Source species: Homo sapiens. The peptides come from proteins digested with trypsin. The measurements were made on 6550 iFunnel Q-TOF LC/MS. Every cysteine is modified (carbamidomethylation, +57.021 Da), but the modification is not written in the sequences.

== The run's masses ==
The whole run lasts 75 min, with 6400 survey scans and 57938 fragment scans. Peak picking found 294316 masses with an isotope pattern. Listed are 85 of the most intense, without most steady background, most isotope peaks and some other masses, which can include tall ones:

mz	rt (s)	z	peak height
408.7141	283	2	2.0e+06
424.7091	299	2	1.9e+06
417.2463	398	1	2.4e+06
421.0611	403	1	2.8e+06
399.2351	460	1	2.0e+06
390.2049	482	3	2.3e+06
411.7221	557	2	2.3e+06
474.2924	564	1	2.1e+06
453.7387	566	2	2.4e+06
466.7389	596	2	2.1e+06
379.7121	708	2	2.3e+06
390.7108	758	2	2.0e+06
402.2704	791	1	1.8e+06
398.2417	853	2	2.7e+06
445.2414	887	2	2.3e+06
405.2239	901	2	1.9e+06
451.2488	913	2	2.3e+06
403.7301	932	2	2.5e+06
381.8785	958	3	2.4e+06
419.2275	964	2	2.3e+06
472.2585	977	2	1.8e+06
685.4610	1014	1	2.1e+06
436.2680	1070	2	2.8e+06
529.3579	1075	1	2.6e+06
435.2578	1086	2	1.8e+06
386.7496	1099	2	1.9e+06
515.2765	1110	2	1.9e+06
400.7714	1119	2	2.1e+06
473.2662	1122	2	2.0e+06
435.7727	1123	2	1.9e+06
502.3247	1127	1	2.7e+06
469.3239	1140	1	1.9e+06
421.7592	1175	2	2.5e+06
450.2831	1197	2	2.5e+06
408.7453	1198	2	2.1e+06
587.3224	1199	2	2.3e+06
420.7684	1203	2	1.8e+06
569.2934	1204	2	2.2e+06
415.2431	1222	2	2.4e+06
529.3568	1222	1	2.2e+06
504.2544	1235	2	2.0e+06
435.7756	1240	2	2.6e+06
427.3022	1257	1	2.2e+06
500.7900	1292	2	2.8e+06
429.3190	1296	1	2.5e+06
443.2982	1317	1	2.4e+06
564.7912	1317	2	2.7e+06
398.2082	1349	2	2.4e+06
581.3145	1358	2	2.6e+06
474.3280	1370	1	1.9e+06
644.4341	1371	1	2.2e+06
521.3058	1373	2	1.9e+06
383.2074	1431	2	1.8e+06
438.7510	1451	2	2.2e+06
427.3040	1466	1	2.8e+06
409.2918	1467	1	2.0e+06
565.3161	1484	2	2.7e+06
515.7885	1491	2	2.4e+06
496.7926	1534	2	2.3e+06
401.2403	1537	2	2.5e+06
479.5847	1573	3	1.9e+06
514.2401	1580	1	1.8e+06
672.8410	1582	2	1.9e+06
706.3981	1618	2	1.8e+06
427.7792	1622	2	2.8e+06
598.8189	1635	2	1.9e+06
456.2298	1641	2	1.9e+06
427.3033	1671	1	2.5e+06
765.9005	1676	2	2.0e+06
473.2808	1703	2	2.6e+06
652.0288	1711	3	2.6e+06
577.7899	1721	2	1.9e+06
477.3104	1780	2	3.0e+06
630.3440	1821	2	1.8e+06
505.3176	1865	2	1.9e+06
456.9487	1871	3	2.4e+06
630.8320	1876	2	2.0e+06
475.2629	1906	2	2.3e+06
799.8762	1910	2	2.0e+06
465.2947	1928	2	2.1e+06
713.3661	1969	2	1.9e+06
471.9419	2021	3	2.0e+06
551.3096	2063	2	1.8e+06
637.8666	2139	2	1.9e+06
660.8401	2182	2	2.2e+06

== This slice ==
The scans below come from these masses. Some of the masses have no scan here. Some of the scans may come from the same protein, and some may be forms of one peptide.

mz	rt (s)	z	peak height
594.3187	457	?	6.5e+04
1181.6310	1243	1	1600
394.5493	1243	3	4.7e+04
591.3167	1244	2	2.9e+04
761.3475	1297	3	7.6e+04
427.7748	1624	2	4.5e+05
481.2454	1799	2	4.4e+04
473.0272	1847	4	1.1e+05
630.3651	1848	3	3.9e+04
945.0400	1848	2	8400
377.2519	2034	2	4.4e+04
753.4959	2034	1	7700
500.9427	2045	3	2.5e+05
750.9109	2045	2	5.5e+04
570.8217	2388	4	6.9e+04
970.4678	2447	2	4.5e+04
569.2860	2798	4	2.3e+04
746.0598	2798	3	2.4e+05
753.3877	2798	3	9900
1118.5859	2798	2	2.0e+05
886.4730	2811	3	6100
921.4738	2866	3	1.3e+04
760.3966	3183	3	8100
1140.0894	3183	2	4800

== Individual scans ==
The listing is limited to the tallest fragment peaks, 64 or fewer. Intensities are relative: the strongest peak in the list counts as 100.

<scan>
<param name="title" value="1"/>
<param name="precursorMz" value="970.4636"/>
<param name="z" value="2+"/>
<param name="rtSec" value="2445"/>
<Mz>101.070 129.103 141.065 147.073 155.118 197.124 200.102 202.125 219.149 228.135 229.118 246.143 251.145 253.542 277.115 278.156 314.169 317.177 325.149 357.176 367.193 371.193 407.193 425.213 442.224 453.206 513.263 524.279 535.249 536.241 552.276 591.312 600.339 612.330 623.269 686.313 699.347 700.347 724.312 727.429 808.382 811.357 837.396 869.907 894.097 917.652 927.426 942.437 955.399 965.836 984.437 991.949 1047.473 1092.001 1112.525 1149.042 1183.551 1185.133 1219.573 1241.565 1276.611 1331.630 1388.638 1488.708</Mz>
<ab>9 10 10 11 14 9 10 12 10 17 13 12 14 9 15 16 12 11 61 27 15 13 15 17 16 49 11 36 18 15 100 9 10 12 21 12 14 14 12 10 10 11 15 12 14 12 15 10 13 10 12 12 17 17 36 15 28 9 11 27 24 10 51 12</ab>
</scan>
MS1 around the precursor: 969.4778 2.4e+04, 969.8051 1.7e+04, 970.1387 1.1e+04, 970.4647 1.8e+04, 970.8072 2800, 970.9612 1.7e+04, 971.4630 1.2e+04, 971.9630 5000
Assignment: [-17.0265]-QNVQVFEFQLTSEEMK, good
Protein: Aldo-keto reductase family 1 member C1 (AKR1C1, Q04828) (or a close relative)
Identified fragments:
278.156,y2
407.193,y3
536.241,y4
623.269,y5
724.312,y6
837.396,y7
1112.525,y9
1241.565,y10
1388.638,y11
808.382,y13++
325.149,b3
453.206,b4
552.276,b5
699.347,b6
129.103,y1-H2O
686.313,y11-NH3++
535.249,b5-NH3
811.357,b7-NH3
425.213,a4
524.279,a5
228.135,int. VQ
277.115,int. FE
101.070,immonium Q

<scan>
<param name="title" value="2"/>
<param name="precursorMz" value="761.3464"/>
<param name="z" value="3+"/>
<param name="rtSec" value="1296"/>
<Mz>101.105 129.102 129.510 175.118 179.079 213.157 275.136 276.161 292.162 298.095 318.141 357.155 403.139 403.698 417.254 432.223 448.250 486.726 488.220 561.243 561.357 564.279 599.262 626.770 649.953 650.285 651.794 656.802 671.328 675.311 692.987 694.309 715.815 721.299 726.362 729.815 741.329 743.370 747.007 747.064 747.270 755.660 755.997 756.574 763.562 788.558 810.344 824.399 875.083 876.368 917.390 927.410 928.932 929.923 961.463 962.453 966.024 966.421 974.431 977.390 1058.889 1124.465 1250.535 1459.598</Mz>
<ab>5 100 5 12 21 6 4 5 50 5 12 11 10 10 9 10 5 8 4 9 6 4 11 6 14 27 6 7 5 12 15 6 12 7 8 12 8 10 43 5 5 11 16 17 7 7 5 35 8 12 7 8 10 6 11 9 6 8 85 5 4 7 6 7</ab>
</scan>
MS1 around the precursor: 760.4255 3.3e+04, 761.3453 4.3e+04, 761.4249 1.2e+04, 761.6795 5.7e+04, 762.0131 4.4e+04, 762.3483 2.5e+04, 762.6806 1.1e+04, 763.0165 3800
Assignment: [+43.0058]-YKPVCNQVECHPYFNQR, fair; or YK[+43.0058]PVCNQVECHPYFNQR, speculative
Protein: Aldo-keto reductase family 1 member C1 (AKR1C1, Q04828) (or a close relative)
Identified fragments, taking the likeliest candidate:
175.118,y1
564.279,y4
824.399,y6
961.463,y7
561.243,y8++
1250.535,y9
675.311,y10++
876.368,y13++
974.431,y15++
649.953,y15+++
432.223,b3
729.815,b11++
917.390,y14-NH3++
318.141,b2-NH3
721.299,b11-NH3++
179.079,a1
755.660,precursor-NH3+++
357.155,int. PVC
403.139,int. CNQ
599.262,int. PVCNQ
101.105,immonium K
650.285,y15+++ iso1
755.997,precursor-NH3+++ iso1

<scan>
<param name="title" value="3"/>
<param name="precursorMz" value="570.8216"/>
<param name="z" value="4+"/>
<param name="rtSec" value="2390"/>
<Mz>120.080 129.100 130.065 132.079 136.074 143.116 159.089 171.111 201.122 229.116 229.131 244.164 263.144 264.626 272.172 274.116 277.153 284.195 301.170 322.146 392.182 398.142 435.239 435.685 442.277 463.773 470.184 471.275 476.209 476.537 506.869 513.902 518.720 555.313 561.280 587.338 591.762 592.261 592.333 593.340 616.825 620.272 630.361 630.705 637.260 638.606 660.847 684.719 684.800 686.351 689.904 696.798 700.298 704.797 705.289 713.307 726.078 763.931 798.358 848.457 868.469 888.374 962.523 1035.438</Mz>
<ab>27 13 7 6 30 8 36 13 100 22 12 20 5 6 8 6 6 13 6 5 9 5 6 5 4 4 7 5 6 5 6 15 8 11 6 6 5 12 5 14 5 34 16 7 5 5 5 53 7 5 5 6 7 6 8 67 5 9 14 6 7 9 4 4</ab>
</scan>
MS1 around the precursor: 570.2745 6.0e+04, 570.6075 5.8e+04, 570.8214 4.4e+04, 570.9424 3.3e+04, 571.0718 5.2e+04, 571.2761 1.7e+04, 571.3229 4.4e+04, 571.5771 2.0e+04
Assignment: DLYLIHFPVSVKPGEEVIPK, tentative
Protein: Aldo-keto reductase family 1 member C1 (AKR1C1, Q04828) (or a close relative), if the peptide is right
Identified fragments:
244.164,y2
868.469,y8
689.904,y13++
630.361,y17+++
684.719,y18+++
229.116,b2
392.182,b3
848.457,b15++
962.523,b17++
129.100,y1-H2O
201.122,a2
120.080,immonium F
136.074,immonium Y

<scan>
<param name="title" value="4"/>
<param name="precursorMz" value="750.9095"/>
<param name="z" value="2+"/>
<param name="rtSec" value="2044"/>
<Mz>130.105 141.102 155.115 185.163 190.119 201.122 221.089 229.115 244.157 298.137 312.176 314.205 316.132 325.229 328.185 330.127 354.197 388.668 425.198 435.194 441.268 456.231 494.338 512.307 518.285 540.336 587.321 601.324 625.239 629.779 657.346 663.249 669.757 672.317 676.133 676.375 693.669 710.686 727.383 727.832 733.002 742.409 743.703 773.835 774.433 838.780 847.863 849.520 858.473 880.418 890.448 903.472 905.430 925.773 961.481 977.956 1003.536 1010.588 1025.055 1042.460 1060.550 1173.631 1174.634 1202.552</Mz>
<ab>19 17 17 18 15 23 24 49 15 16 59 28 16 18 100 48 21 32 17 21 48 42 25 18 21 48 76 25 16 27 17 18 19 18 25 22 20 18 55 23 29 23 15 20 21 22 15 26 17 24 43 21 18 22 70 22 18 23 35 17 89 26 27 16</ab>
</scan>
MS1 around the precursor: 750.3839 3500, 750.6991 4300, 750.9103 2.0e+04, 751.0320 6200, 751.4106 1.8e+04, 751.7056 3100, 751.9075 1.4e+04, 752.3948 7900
Assignment: DIVLVAYSALGSHR, firm
Protein: Aldo-keto reductase family 1 member C1 (AKR1C1, Q04828) (or a close relative)
Identified fragments:
312.176,y2
456.231,y4
727.383,y7
890.448,y8
961.481,y9
1060.550,y10
1173.631,y11
587.321,y11++
229.115,b2
328.185,b3
441.268,b4
540.336,b5
774.433,b7
201.122,a2
1174.634,y11 iso1

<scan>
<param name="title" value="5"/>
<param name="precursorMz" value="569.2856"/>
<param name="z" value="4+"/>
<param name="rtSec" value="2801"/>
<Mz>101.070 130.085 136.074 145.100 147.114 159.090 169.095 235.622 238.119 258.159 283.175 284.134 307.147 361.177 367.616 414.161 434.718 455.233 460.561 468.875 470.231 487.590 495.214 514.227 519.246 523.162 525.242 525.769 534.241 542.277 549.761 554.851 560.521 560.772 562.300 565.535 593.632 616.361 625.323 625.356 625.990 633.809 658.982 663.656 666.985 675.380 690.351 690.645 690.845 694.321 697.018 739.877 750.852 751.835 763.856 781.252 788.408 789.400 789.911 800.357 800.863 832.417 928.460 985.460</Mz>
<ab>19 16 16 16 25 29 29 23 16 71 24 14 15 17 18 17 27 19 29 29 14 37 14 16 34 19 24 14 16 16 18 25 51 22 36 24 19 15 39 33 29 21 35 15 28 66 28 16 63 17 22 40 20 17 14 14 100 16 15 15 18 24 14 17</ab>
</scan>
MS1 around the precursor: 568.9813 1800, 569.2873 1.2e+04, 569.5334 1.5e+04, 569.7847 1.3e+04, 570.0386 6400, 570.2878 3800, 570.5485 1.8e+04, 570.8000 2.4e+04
Assignment: WVDPNSPVLLEDPVLCALAK + a calcium ion in place of two protons (+37.947 Da) (site open), tentative
Protein: Aldo-keto reductase family 1 member C1 (AKR1C1, Q04828) (or a close relative), if the peptide is right
Identified fragments:
147.114,y1
562.300,y5
675.380,y6
633.809,y11++
690.351,y12++
739.877,y13++
788.408,y14++
130.085,y1-NH3
928.460,y17-H2O++
258.159,a2
414.161,int. DPNS
159.090,immonium W

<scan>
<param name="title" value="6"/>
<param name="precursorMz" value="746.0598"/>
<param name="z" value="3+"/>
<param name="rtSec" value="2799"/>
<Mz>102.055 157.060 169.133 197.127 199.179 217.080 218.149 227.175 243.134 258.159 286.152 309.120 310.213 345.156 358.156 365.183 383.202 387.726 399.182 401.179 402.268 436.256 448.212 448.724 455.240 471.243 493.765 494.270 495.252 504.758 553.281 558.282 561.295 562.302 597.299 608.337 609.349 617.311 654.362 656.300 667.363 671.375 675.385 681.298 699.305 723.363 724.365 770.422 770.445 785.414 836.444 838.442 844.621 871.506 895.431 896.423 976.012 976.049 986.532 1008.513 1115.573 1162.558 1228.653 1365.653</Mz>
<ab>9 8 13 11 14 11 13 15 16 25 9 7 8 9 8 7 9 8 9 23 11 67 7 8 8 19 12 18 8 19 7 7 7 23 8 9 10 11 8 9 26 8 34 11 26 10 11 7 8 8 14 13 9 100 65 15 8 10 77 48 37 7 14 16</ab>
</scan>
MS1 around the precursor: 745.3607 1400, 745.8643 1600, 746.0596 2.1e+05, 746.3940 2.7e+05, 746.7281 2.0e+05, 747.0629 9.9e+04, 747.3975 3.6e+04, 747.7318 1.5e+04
Assignment: WVDPNSPVLLEDPVLCALAK, firm
Protein: Aldo-keto reductase family 1 member C1 (AKR1C1, Q04828) (or a close relative)
Identified fragments:
218.149,y2
402.268,y4
562.302,y5
675.385,y6
387.726,y7++
871.506,y8
436.256,y8++
986.532,y9
493.765,y9++
1115.573,y10
558.282,y10++
1228.653,y11
671.375,y12++
976.012,y18++
286.152,b2
401.179,b3
699.305,b6
895.431,b8
1008.513,b9
1365.653,b12
681.298,b6-H2O
258.159,a2
169.133,int. PV-CO
197.127,int. PV
199.179,int. LL-CO
227.175,int. LL
243.134,int. LE
310.213,int. PVL
345.156,int. LCA
471.243,int. LLED
495.252,int. PNSPV
608.337,int. PNSPVL
654.362,int. PVLCAL
667.363,int. PVLLED
102.055,immonium E

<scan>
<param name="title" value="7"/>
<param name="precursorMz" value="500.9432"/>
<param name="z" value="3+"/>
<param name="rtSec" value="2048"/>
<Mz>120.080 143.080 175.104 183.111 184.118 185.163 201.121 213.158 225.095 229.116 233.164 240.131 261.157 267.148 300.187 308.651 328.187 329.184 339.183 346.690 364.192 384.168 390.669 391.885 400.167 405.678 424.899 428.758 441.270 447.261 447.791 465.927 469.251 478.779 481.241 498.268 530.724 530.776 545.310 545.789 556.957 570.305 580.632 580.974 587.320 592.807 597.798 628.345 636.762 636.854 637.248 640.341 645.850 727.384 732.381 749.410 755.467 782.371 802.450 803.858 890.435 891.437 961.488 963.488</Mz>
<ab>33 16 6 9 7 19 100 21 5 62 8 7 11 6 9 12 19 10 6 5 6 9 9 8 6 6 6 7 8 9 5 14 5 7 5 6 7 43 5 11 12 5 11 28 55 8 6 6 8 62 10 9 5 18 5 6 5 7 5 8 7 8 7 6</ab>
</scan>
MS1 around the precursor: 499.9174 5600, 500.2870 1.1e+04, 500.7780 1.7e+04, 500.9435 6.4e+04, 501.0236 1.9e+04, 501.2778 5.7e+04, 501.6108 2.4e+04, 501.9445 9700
Same neutral mass as scan 4, in a different charge state and at about the same time. Shared peaks include scan 4's b2, b3, b4, y7, y8, y9 and y11++.
Assignment: DIVLVAYSALGSHR, firm
Protein: Aldo-keto reductase family 1 member C1 (AKR1C1, Q04828) (or a close relative)
Identified fragments:
640.341,y6
727.384,y7
364.192,y7++
890.435,y8
961.488,y9
481.241,y9++
530.776,y10++
587.320,y11++
636.854,y12++
229.116,b2
328.187,b3
441.270,b4
628.345,y12-NH3++
201.121,a2
300.187,a3
185.163,int. IV-CO
213.158,int. IV
225.095,int. SH
447.261,int. LVAY
891.437,y8 iso1

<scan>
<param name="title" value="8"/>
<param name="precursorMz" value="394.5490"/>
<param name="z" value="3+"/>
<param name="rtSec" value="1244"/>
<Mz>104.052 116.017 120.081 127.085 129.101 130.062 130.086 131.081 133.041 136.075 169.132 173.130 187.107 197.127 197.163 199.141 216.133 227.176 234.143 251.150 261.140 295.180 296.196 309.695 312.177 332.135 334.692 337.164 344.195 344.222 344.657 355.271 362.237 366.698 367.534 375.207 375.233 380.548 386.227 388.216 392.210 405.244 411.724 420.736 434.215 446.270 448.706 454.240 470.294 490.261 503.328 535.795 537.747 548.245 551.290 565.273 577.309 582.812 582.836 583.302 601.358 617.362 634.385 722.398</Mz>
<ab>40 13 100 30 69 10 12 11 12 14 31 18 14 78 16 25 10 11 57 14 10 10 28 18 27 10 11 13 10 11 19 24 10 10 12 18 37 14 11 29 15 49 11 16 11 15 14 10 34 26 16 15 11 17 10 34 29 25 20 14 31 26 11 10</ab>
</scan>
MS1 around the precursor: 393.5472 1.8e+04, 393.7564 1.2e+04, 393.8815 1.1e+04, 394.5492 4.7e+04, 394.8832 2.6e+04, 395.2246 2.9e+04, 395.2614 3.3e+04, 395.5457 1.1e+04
Assignment: KLLDFCK[+43.0058]SK, good
Protein: Aldo-keto reductase family 1 member C1 (AKR1C1, Q04828) (or a close relative)
Identified fragments:
234.143,y2
405.244,y3
565.273,y4
355.271,b3
470.294,b4
617.362,b5
129.101,y1-H2O
130.086,y1-NH3
216.133,y2-H2O
388.216,y3-NH3
548.245,y4-NH3
169.132,b3-H2O++
120.081,immonium F
133.041,immonium C(cam)

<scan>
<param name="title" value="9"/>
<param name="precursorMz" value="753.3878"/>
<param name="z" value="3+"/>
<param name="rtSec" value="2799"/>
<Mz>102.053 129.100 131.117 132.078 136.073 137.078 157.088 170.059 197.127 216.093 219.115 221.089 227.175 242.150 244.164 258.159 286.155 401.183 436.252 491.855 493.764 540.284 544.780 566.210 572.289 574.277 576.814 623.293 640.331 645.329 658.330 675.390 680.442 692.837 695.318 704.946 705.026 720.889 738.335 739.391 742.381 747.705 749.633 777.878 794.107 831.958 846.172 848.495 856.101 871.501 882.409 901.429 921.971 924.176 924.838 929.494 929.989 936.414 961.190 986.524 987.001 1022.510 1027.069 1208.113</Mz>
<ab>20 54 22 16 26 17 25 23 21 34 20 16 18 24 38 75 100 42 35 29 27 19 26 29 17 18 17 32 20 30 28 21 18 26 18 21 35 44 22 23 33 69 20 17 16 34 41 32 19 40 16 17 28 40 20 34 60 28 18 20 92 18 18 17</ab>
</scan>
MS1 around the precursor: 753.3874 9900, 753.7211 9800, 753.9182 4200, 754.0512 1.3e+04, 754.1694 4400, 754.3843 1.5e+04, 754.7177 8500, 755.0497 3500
Assignment: unassigned

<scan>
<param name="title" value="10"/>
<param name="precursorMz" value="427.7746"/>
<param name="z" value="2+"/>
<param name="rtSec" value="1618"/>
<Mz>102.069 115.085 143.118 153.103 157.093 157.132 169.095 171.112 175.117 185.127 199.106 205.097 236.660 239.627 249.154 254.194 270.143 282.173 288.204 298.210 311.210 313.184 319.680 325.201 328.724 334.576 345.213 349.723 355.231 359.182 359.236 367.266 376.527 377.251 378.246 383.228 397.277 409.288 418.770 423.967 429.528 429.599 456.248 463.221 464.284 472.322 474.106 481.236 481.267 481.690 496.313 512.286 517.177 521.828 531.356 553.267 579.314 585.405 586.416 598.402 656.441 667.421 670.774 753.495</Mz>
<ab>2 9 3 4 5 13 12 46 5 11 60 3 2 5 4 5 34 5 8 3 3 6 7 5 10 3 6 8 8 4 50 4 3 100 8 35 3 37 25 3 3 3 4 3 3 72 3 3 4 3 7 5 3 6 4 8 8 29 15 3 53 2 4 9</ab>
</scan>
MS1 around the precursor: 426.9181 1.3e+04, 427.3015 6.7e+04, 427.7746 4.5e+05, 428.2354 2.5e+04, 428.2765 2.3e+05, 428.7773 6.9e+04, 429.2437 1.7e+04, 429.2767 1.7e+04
Assignment: TPALIALR, firm
Protein: Aldo-keto reductase family 1 member C1 (AKR1C1, Q04828) (or a close relative)
Identified fragments:
175.117,y1
288.204,y2
359.236,y3
472.322,y4
236.660,y4++
585.405,y5
656.441,y6
328.724,y6++
753.495,y7
377.251,y7++
199.106,b2
270.143,b3
383.228,b4
496.313,b5
171.112,a2
355.231,a4
418.770,precursor-H2O++
157.132,int. AL-CO
169.095,int. PA
185.127,int. AL
298.210,int. ALI

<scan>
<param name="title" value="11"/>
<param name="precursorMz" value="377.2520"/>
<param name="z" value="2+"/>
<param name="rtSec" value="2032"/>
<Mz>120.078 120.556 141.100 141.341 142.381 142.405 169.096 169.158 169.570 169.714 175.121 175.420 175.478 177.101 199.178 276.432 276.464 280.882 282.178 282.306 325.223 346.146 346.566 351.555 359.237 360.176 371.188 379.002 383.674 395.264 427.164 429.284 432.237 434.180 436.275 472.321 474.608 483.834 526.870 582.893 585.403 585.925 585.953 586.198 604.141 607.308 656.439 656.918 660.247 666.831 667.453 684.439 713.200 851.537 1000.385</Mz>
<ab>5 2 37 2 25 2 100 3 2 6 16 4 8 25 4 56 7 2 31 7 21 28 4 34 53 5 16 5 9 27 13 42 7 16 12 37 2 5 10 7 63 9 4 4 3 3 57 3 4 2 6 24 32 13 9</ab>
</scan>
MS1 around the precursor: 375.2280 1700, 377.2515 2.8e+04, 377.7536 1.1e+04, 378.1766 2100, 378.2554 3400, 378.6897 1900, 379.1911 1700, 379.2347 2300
Relative to scan 10, this peptide measures about 101.05 Da lighter. Shared peaks include scan 10's y3, y4, y5 and y6. Shifted by that mass: scan 10's b3 to 169.096 (b2 here), b4 to 282.178 (b3 here), b5 to 395.264 (b4 here).
Assignment: PALIALR, firm
Protein: Aldo-keto reductase family 1 member C1 (AKR1C1, Q04828) (or a close relative)
Identified fragments:
359.237,y3
472.321,y4
585.403,y5
656.439,y6
169.096,b2
282.178,b3
395.264,b4
141.100,a2

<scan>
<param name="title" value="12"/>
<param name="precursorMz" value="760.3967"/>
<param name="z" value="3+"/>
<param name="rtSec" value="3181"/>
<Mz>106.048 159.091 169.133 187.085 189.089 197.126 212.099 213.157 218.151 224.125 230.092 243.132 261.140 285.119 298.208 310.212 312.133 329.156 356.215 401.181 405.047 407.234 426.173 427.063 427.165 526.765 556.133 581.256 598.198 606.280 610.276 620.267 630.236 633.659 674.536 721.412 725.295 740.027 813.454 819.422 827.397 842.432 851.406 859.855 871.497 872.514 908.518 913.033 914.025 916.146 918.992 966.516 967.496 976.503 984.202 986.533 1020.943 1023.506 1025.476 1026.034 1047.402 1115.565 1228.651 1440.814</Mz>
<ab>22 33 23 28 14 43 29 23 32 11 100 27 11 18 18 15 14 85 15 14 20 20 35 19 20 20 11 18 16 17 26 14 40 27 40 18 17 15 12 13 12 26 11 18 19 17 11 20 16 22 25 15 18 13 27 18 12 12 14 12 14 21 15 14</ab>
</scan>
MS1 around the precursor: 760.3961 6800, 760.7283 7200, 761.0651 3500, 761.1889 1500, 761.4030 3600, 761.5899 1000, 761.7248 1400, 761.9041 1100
Assignment: [+43.0058]-WVDPNSPVLLEDPVLCALAK, speculative
Protein: Aldo-keto reductase family 1 member C1 (AKR1C1, Q04828) (or a close relative), if the peptide is right
Identified fragments:
218.151,y2
871.497,y8
986.533,y9
1115.565,y10
1228.651,y11
1440.814,y13
230.092,b1
329.156,b2
967.496,y18-NH3++
426.173,b3-H2O
725.295,b6-NH3
310.212,int. PVL
356.215,int. LLE
159.091,immonium W

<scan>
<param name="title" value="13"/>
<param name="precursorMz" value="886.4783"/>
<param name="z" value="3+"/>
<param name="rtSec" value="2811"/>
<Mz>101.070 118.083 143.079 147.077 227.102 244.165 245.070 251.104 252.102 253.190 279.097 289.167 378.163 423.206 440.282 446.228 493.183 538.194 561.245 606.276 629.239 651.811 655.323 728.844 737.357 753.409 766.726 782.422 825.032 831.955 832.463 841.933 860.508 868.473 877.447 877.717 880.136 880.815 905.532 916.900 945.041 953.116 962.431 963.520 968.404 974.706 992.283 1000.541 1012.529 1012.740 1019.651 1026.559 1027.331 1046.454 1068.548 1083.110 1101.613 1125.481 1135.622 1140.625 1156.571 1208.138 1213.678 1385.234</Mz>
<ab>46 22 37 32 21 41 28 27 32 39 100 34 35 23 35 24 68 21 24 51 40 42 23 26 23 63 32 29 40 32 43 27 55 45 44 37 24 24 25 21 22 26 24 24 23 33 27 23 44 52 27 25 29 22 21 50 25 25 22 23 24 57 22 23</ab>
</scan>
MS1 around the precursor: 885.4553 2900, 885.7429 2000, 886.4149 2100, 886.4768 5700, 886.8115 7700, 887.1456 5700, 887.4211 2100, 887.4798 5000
Assignment: DYVDLYLIHFPVSVKPGEEVIPK, good
Protein: Aldo-keto reductase family 1 member C1 (AKR1C1, Q04828) (or a close relative)
Identified fragments:
244.165,y2
868.473,y8
831.955,y15++
945.041,y17++
1026.559,y18++
1083.110,y19++
1140.625,y20++
279.097,b2
378.163,b3
493.183,b4
606.276,b5
753.409,y7-H2O
963.520,b17-H2O++
251.104,a2
880.815,precursor-NH3+++
832.463,y15++ iso1

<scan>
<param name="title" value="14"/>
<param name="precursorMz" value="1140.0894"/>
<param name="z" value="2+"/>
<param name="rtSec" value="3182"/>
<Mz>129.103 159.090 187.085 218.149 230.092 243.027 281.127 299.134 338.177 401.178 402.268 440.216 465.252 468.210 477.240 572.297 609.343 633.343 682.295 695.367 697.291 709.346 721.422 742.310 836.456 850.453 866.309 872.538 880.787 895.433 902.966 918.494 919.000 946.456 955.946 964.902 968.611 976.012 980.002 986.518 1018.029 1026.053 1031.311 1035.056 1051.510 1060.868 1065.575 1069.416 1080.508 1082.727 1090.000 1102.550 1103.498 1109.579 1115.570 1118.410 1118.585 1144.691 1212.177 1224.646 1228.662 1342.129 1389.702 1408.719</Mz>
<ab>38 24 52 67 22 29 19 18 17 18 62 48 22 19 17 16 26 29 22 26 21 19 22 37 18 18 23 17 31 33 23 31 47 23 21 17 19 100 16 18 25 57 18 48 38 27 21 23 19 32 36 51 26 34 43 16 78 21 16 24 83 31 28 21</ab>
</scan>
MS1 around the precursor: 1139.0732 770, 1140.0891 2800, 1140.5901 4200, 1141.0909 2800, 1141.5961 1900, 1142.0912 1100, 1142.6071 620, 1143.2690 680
Assignment: [+43.0058]-WVDPNSPVLLEDPVLCALAK, speculative
Protein: Aldo-keto reductase family 1 member C1 (AKR1C1, Q04828) (or a close relative), if the peptide is right
Identified fragments:
218.149,y2
402.268,y4
986.518,y9
1115.570,y10
1228.662,y11
918.494,y17++
976.012,y18++
230.092,b1
742.310,b6
1051.510,b9
299.134,int. PNS
159.090,immonium W
919.000,y17++ iso1

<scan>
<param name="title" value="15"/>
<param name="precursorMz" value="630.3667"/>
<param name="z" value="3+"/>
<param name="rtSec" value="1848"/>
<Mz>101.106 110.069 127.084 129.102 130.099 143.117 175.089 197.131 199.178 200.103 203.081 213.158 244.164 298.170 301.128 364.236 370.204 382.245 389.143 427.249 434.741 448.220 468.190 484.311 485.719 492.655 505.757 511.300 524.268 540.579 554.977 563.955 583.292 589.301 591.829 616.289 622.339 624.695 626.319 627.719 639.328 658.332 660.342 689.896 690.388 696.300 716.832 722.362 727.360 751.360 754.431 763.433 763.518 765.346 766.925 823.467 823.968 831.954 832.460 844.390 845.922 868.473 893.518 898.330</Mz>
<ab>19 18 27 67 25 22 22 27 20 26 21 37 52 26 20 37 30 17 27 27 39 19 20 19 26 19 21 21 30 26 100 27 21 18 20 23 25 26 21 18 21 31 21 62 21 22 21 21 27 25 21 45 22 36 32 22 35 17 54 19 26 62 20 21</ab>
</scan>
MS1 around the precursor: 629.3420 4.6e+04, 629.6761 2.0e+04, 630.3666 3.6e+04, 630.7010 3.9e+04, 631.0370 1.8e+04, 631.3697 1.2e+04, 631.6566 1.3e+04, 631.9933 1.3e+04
Relative to scan 13, this peptide measures about 768.33 Da lighter. Shared peaks include scan 13's y2, y8 and y15++.
Assignment: LIHFPVSVKPGEEVIPK, firm
Protein: Aldo-keto reductase family 1 member C1 (AKR1C1, Q04828) (or a close relative)
Identified fragments:
244.164,y2
868.473,y8
434.741,y8++
591.829,y11++
689.896,y13++
763.433,y14++
831.954,y15++
554.977,y15+++
364.236,b3
511.300,b4
893.518,b8
766.925,b14++
823.467,b15++
129.102,y1-H2O
754.431,y14-H2O++
199.178,a2
624.695,precursor-NH3+++
382.245,int. VKPG
101.106,immonium K
110.069,immonium H
823.968,b15++ iso1

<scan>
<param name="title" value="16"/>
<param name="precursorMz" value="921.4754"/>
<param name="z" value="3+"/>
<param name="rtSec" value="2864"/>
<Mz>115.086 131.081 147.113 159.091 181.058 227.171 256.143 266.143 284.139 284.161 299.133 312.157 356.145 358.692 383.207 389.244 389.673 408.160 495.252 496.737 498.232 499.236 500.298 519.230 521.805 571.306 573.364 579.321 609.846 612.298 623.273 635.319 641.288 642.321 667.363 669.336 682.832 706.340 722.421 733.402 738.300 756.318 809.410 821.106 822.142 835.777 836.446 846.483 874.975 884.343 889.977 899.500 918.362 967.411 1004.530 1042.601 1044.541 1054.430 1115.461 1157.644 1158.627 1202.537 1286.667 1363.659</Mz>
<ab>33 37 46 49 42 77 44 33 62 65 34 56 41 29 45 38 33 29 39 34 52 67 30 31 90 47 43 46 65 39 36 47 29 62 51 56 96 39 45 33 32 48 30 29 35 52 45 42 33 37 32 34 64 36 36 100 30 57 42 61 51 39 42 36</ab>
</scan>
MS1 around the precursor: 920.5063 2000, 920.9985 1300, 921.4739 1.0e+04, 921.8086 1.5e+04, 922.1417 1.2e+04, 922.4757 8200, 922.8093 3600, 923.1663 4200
Assignment: EEPWVDPNSPVLLEDPVLCALAK[+43.0058]K, fair; or EEPWVDPNSPVLLEDPVLCALAKK[+43.0058], speculative
Protein: Aldo-keto reductase family 1 member C1 (AKR1C1, Q04828) (or a close relative)
Identified fragments, taking the likeliest candidate:
147.113,y1
389.244,y3
573.364,y5
733.402,y6
846.483,y7
1042.601,y9
521.805,y9++
1157.644,y10
579.321,y10++
1286.667,y11
356.145,b3
641.288,b5
756.318,b6
967.411,b8
1054.430,b9
1363.659,b12
358.692,y6-NH3++
635.319,y11-NH3++
889.977,y16-NH3++
623.273,b5-H2O
738.300,b6-H2O
284.161,int. SPV
299.133,int. PNS
383.207,int. PWV
495.252,int. PNSPV
498.232,int. PWVD
667.363,int. PVLLED
159.091,immonium W

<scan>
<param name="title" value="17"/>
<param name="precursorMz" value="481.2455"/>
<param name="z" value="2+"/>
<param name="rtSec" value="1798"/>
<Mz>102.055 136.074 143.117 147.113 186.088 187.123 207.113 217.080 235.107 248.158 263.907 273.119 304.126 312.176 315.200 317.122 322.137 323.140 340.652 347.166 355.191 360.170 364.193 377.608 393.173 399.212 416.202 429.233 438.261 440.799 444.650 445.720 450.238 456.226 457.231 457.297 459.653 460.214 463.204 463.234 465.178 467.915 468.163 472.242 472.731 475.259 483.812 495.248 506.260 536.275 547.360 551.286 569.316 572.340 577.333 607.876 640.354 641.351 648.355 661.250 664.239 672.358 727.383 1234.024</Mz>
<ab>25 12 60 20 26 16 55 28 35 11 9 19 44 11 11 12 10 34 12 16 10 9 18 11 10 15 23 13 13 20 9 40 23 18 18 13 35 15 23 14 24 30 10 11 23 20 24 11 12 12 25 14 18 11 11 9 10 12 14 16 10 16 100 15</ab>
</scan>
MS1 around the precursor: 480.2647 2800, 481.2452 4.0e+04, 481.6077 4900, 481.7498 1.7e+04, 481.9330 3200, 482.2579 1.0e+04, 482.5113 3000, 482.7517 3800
Against scan 4, the neutral mass is about 539.33 Da lighter. The peaks in common include scan 4's y2, y4 and y7. Shifted by that mass: that scan's b7 to 235.107 (b2 here).
Assignment: AYSALGSHR, firm
Protein: Aldo-keto reductase family 1 member C1 (AKR1C1, Q04828) (or a close relative)
Identified fragments:
312.176,y2
399.212,y3
456.226,y4
569.316,y5
640.354,y6
727.383,y7
364.193,y7++
445.720,y8++
235.107,b2
322.137,b3
393.173,b4
506.260,b5
355.191,y7-H2O++
304.126,b3-H2O
207.113,a2
472.242,precursor-H2O++
472.731,precursor-NH3++
136.074,immonium Y

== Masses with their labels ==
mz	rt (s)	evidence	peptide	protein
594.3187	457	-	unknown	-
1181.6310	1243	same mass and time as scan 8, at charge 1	KLLDFCK[+43.0058]SK	AKR1C1 (or a close relative)
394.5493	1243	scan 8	KLLDFCK[+43.0058]SK	AKR1C1 (or a close relative)
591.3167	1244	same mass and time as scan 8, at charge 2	KLLDFCK[+43.0058]SK	AKR1C1 (or a close relative)
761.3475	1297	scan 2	[+43.0058]-YKPVCNQVECHPYFNQR (site uncertain)	AKR1C1 (or a close relative)
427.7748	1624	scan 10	TPALIALR	AKR1C1 (or a close relative)
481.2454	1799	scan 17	AYSALGSHR	AKR1C1 (or a close relative)
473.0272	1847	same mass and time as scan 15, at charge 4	LIHFPVSVKPGEEVIPK	AKR1C1 (or a close relative)
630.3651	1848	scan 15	LIHFPVSVKPGEEVIPK	AKR1C1 (or a close relative)
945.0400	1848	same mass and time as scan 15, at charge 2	LIHFPVSVKPGEEVIPK	AKR1C1 (or a close relative)
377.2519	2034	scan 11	PALIALR	AKR1C1 (or a close relative)
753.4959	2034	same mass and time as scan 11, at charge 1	PALIALR	AKR1C1 (or a close relative)
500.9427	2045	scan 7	DIVLVAYSALGSHR	AKR1C1 (or a close relative)
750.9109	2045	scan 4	DIVLVAYSALGSHR	AKR1C1 (or a close relative)
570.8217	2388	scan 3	DLYLIHFPVSVKPGEEVIPK (only a guess)	AKR1C1 (or a close relative), if the peptide is right
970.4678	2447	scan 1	[-17.0265]-QNVQVFEFQLTSEEMK	AKR1C1 (or a close relative)
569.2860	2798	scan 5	WVDPNSPVLLEDPVLCALAK with a calcium ion in place of two protons (+37.947 Da) (unlocalised) (only a guess)	AKR1C1 (or a close relative), if the peptide is right
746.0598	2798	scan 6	WVDPNSPVLLEDPVLCALAK	AKR1C1 (or a close relative)
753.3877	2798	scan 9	unknown	-
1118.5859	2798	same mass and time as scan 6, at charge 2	WVDPNSPVLLEDPVLCALAK	AKR1C1 (or a close relative)
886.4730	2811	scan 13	DYVDLYLIHFPVSVKPGEEVIPK	AKR1C1 (or a close relative)
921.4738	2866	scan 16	EEPWVDPNSPVLLEDPVLCALAK[+43.0058]K (site uncertain)	AKR1C1 (or a close relative)
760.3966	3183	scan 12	[+43.0058]-WVDPNSPVLLEDPVLCALAK (only a guess)	AKR1C1 (or a close relative), if the peptide is right
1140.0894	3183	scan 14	[+43.0058]-WVDPNSPVLLEDPVLCALAK (only a guess)	AKR1C1 (or a close relative), if the peptide is right

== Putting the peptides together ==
- Scans 1, 2, 4, 6, 7, 8, 10, 11, 13, 15, 16 and 17: 11 peptides of Aldo-keto reductase family 1 member C1 (AKR1C1, Q04828). These scans cover residues 109-131, 184-247, 251-258 and 279-294 of its 323 residues. Each could also come from a close relative. Scans 3, 5, 12 and 14 may belong here too.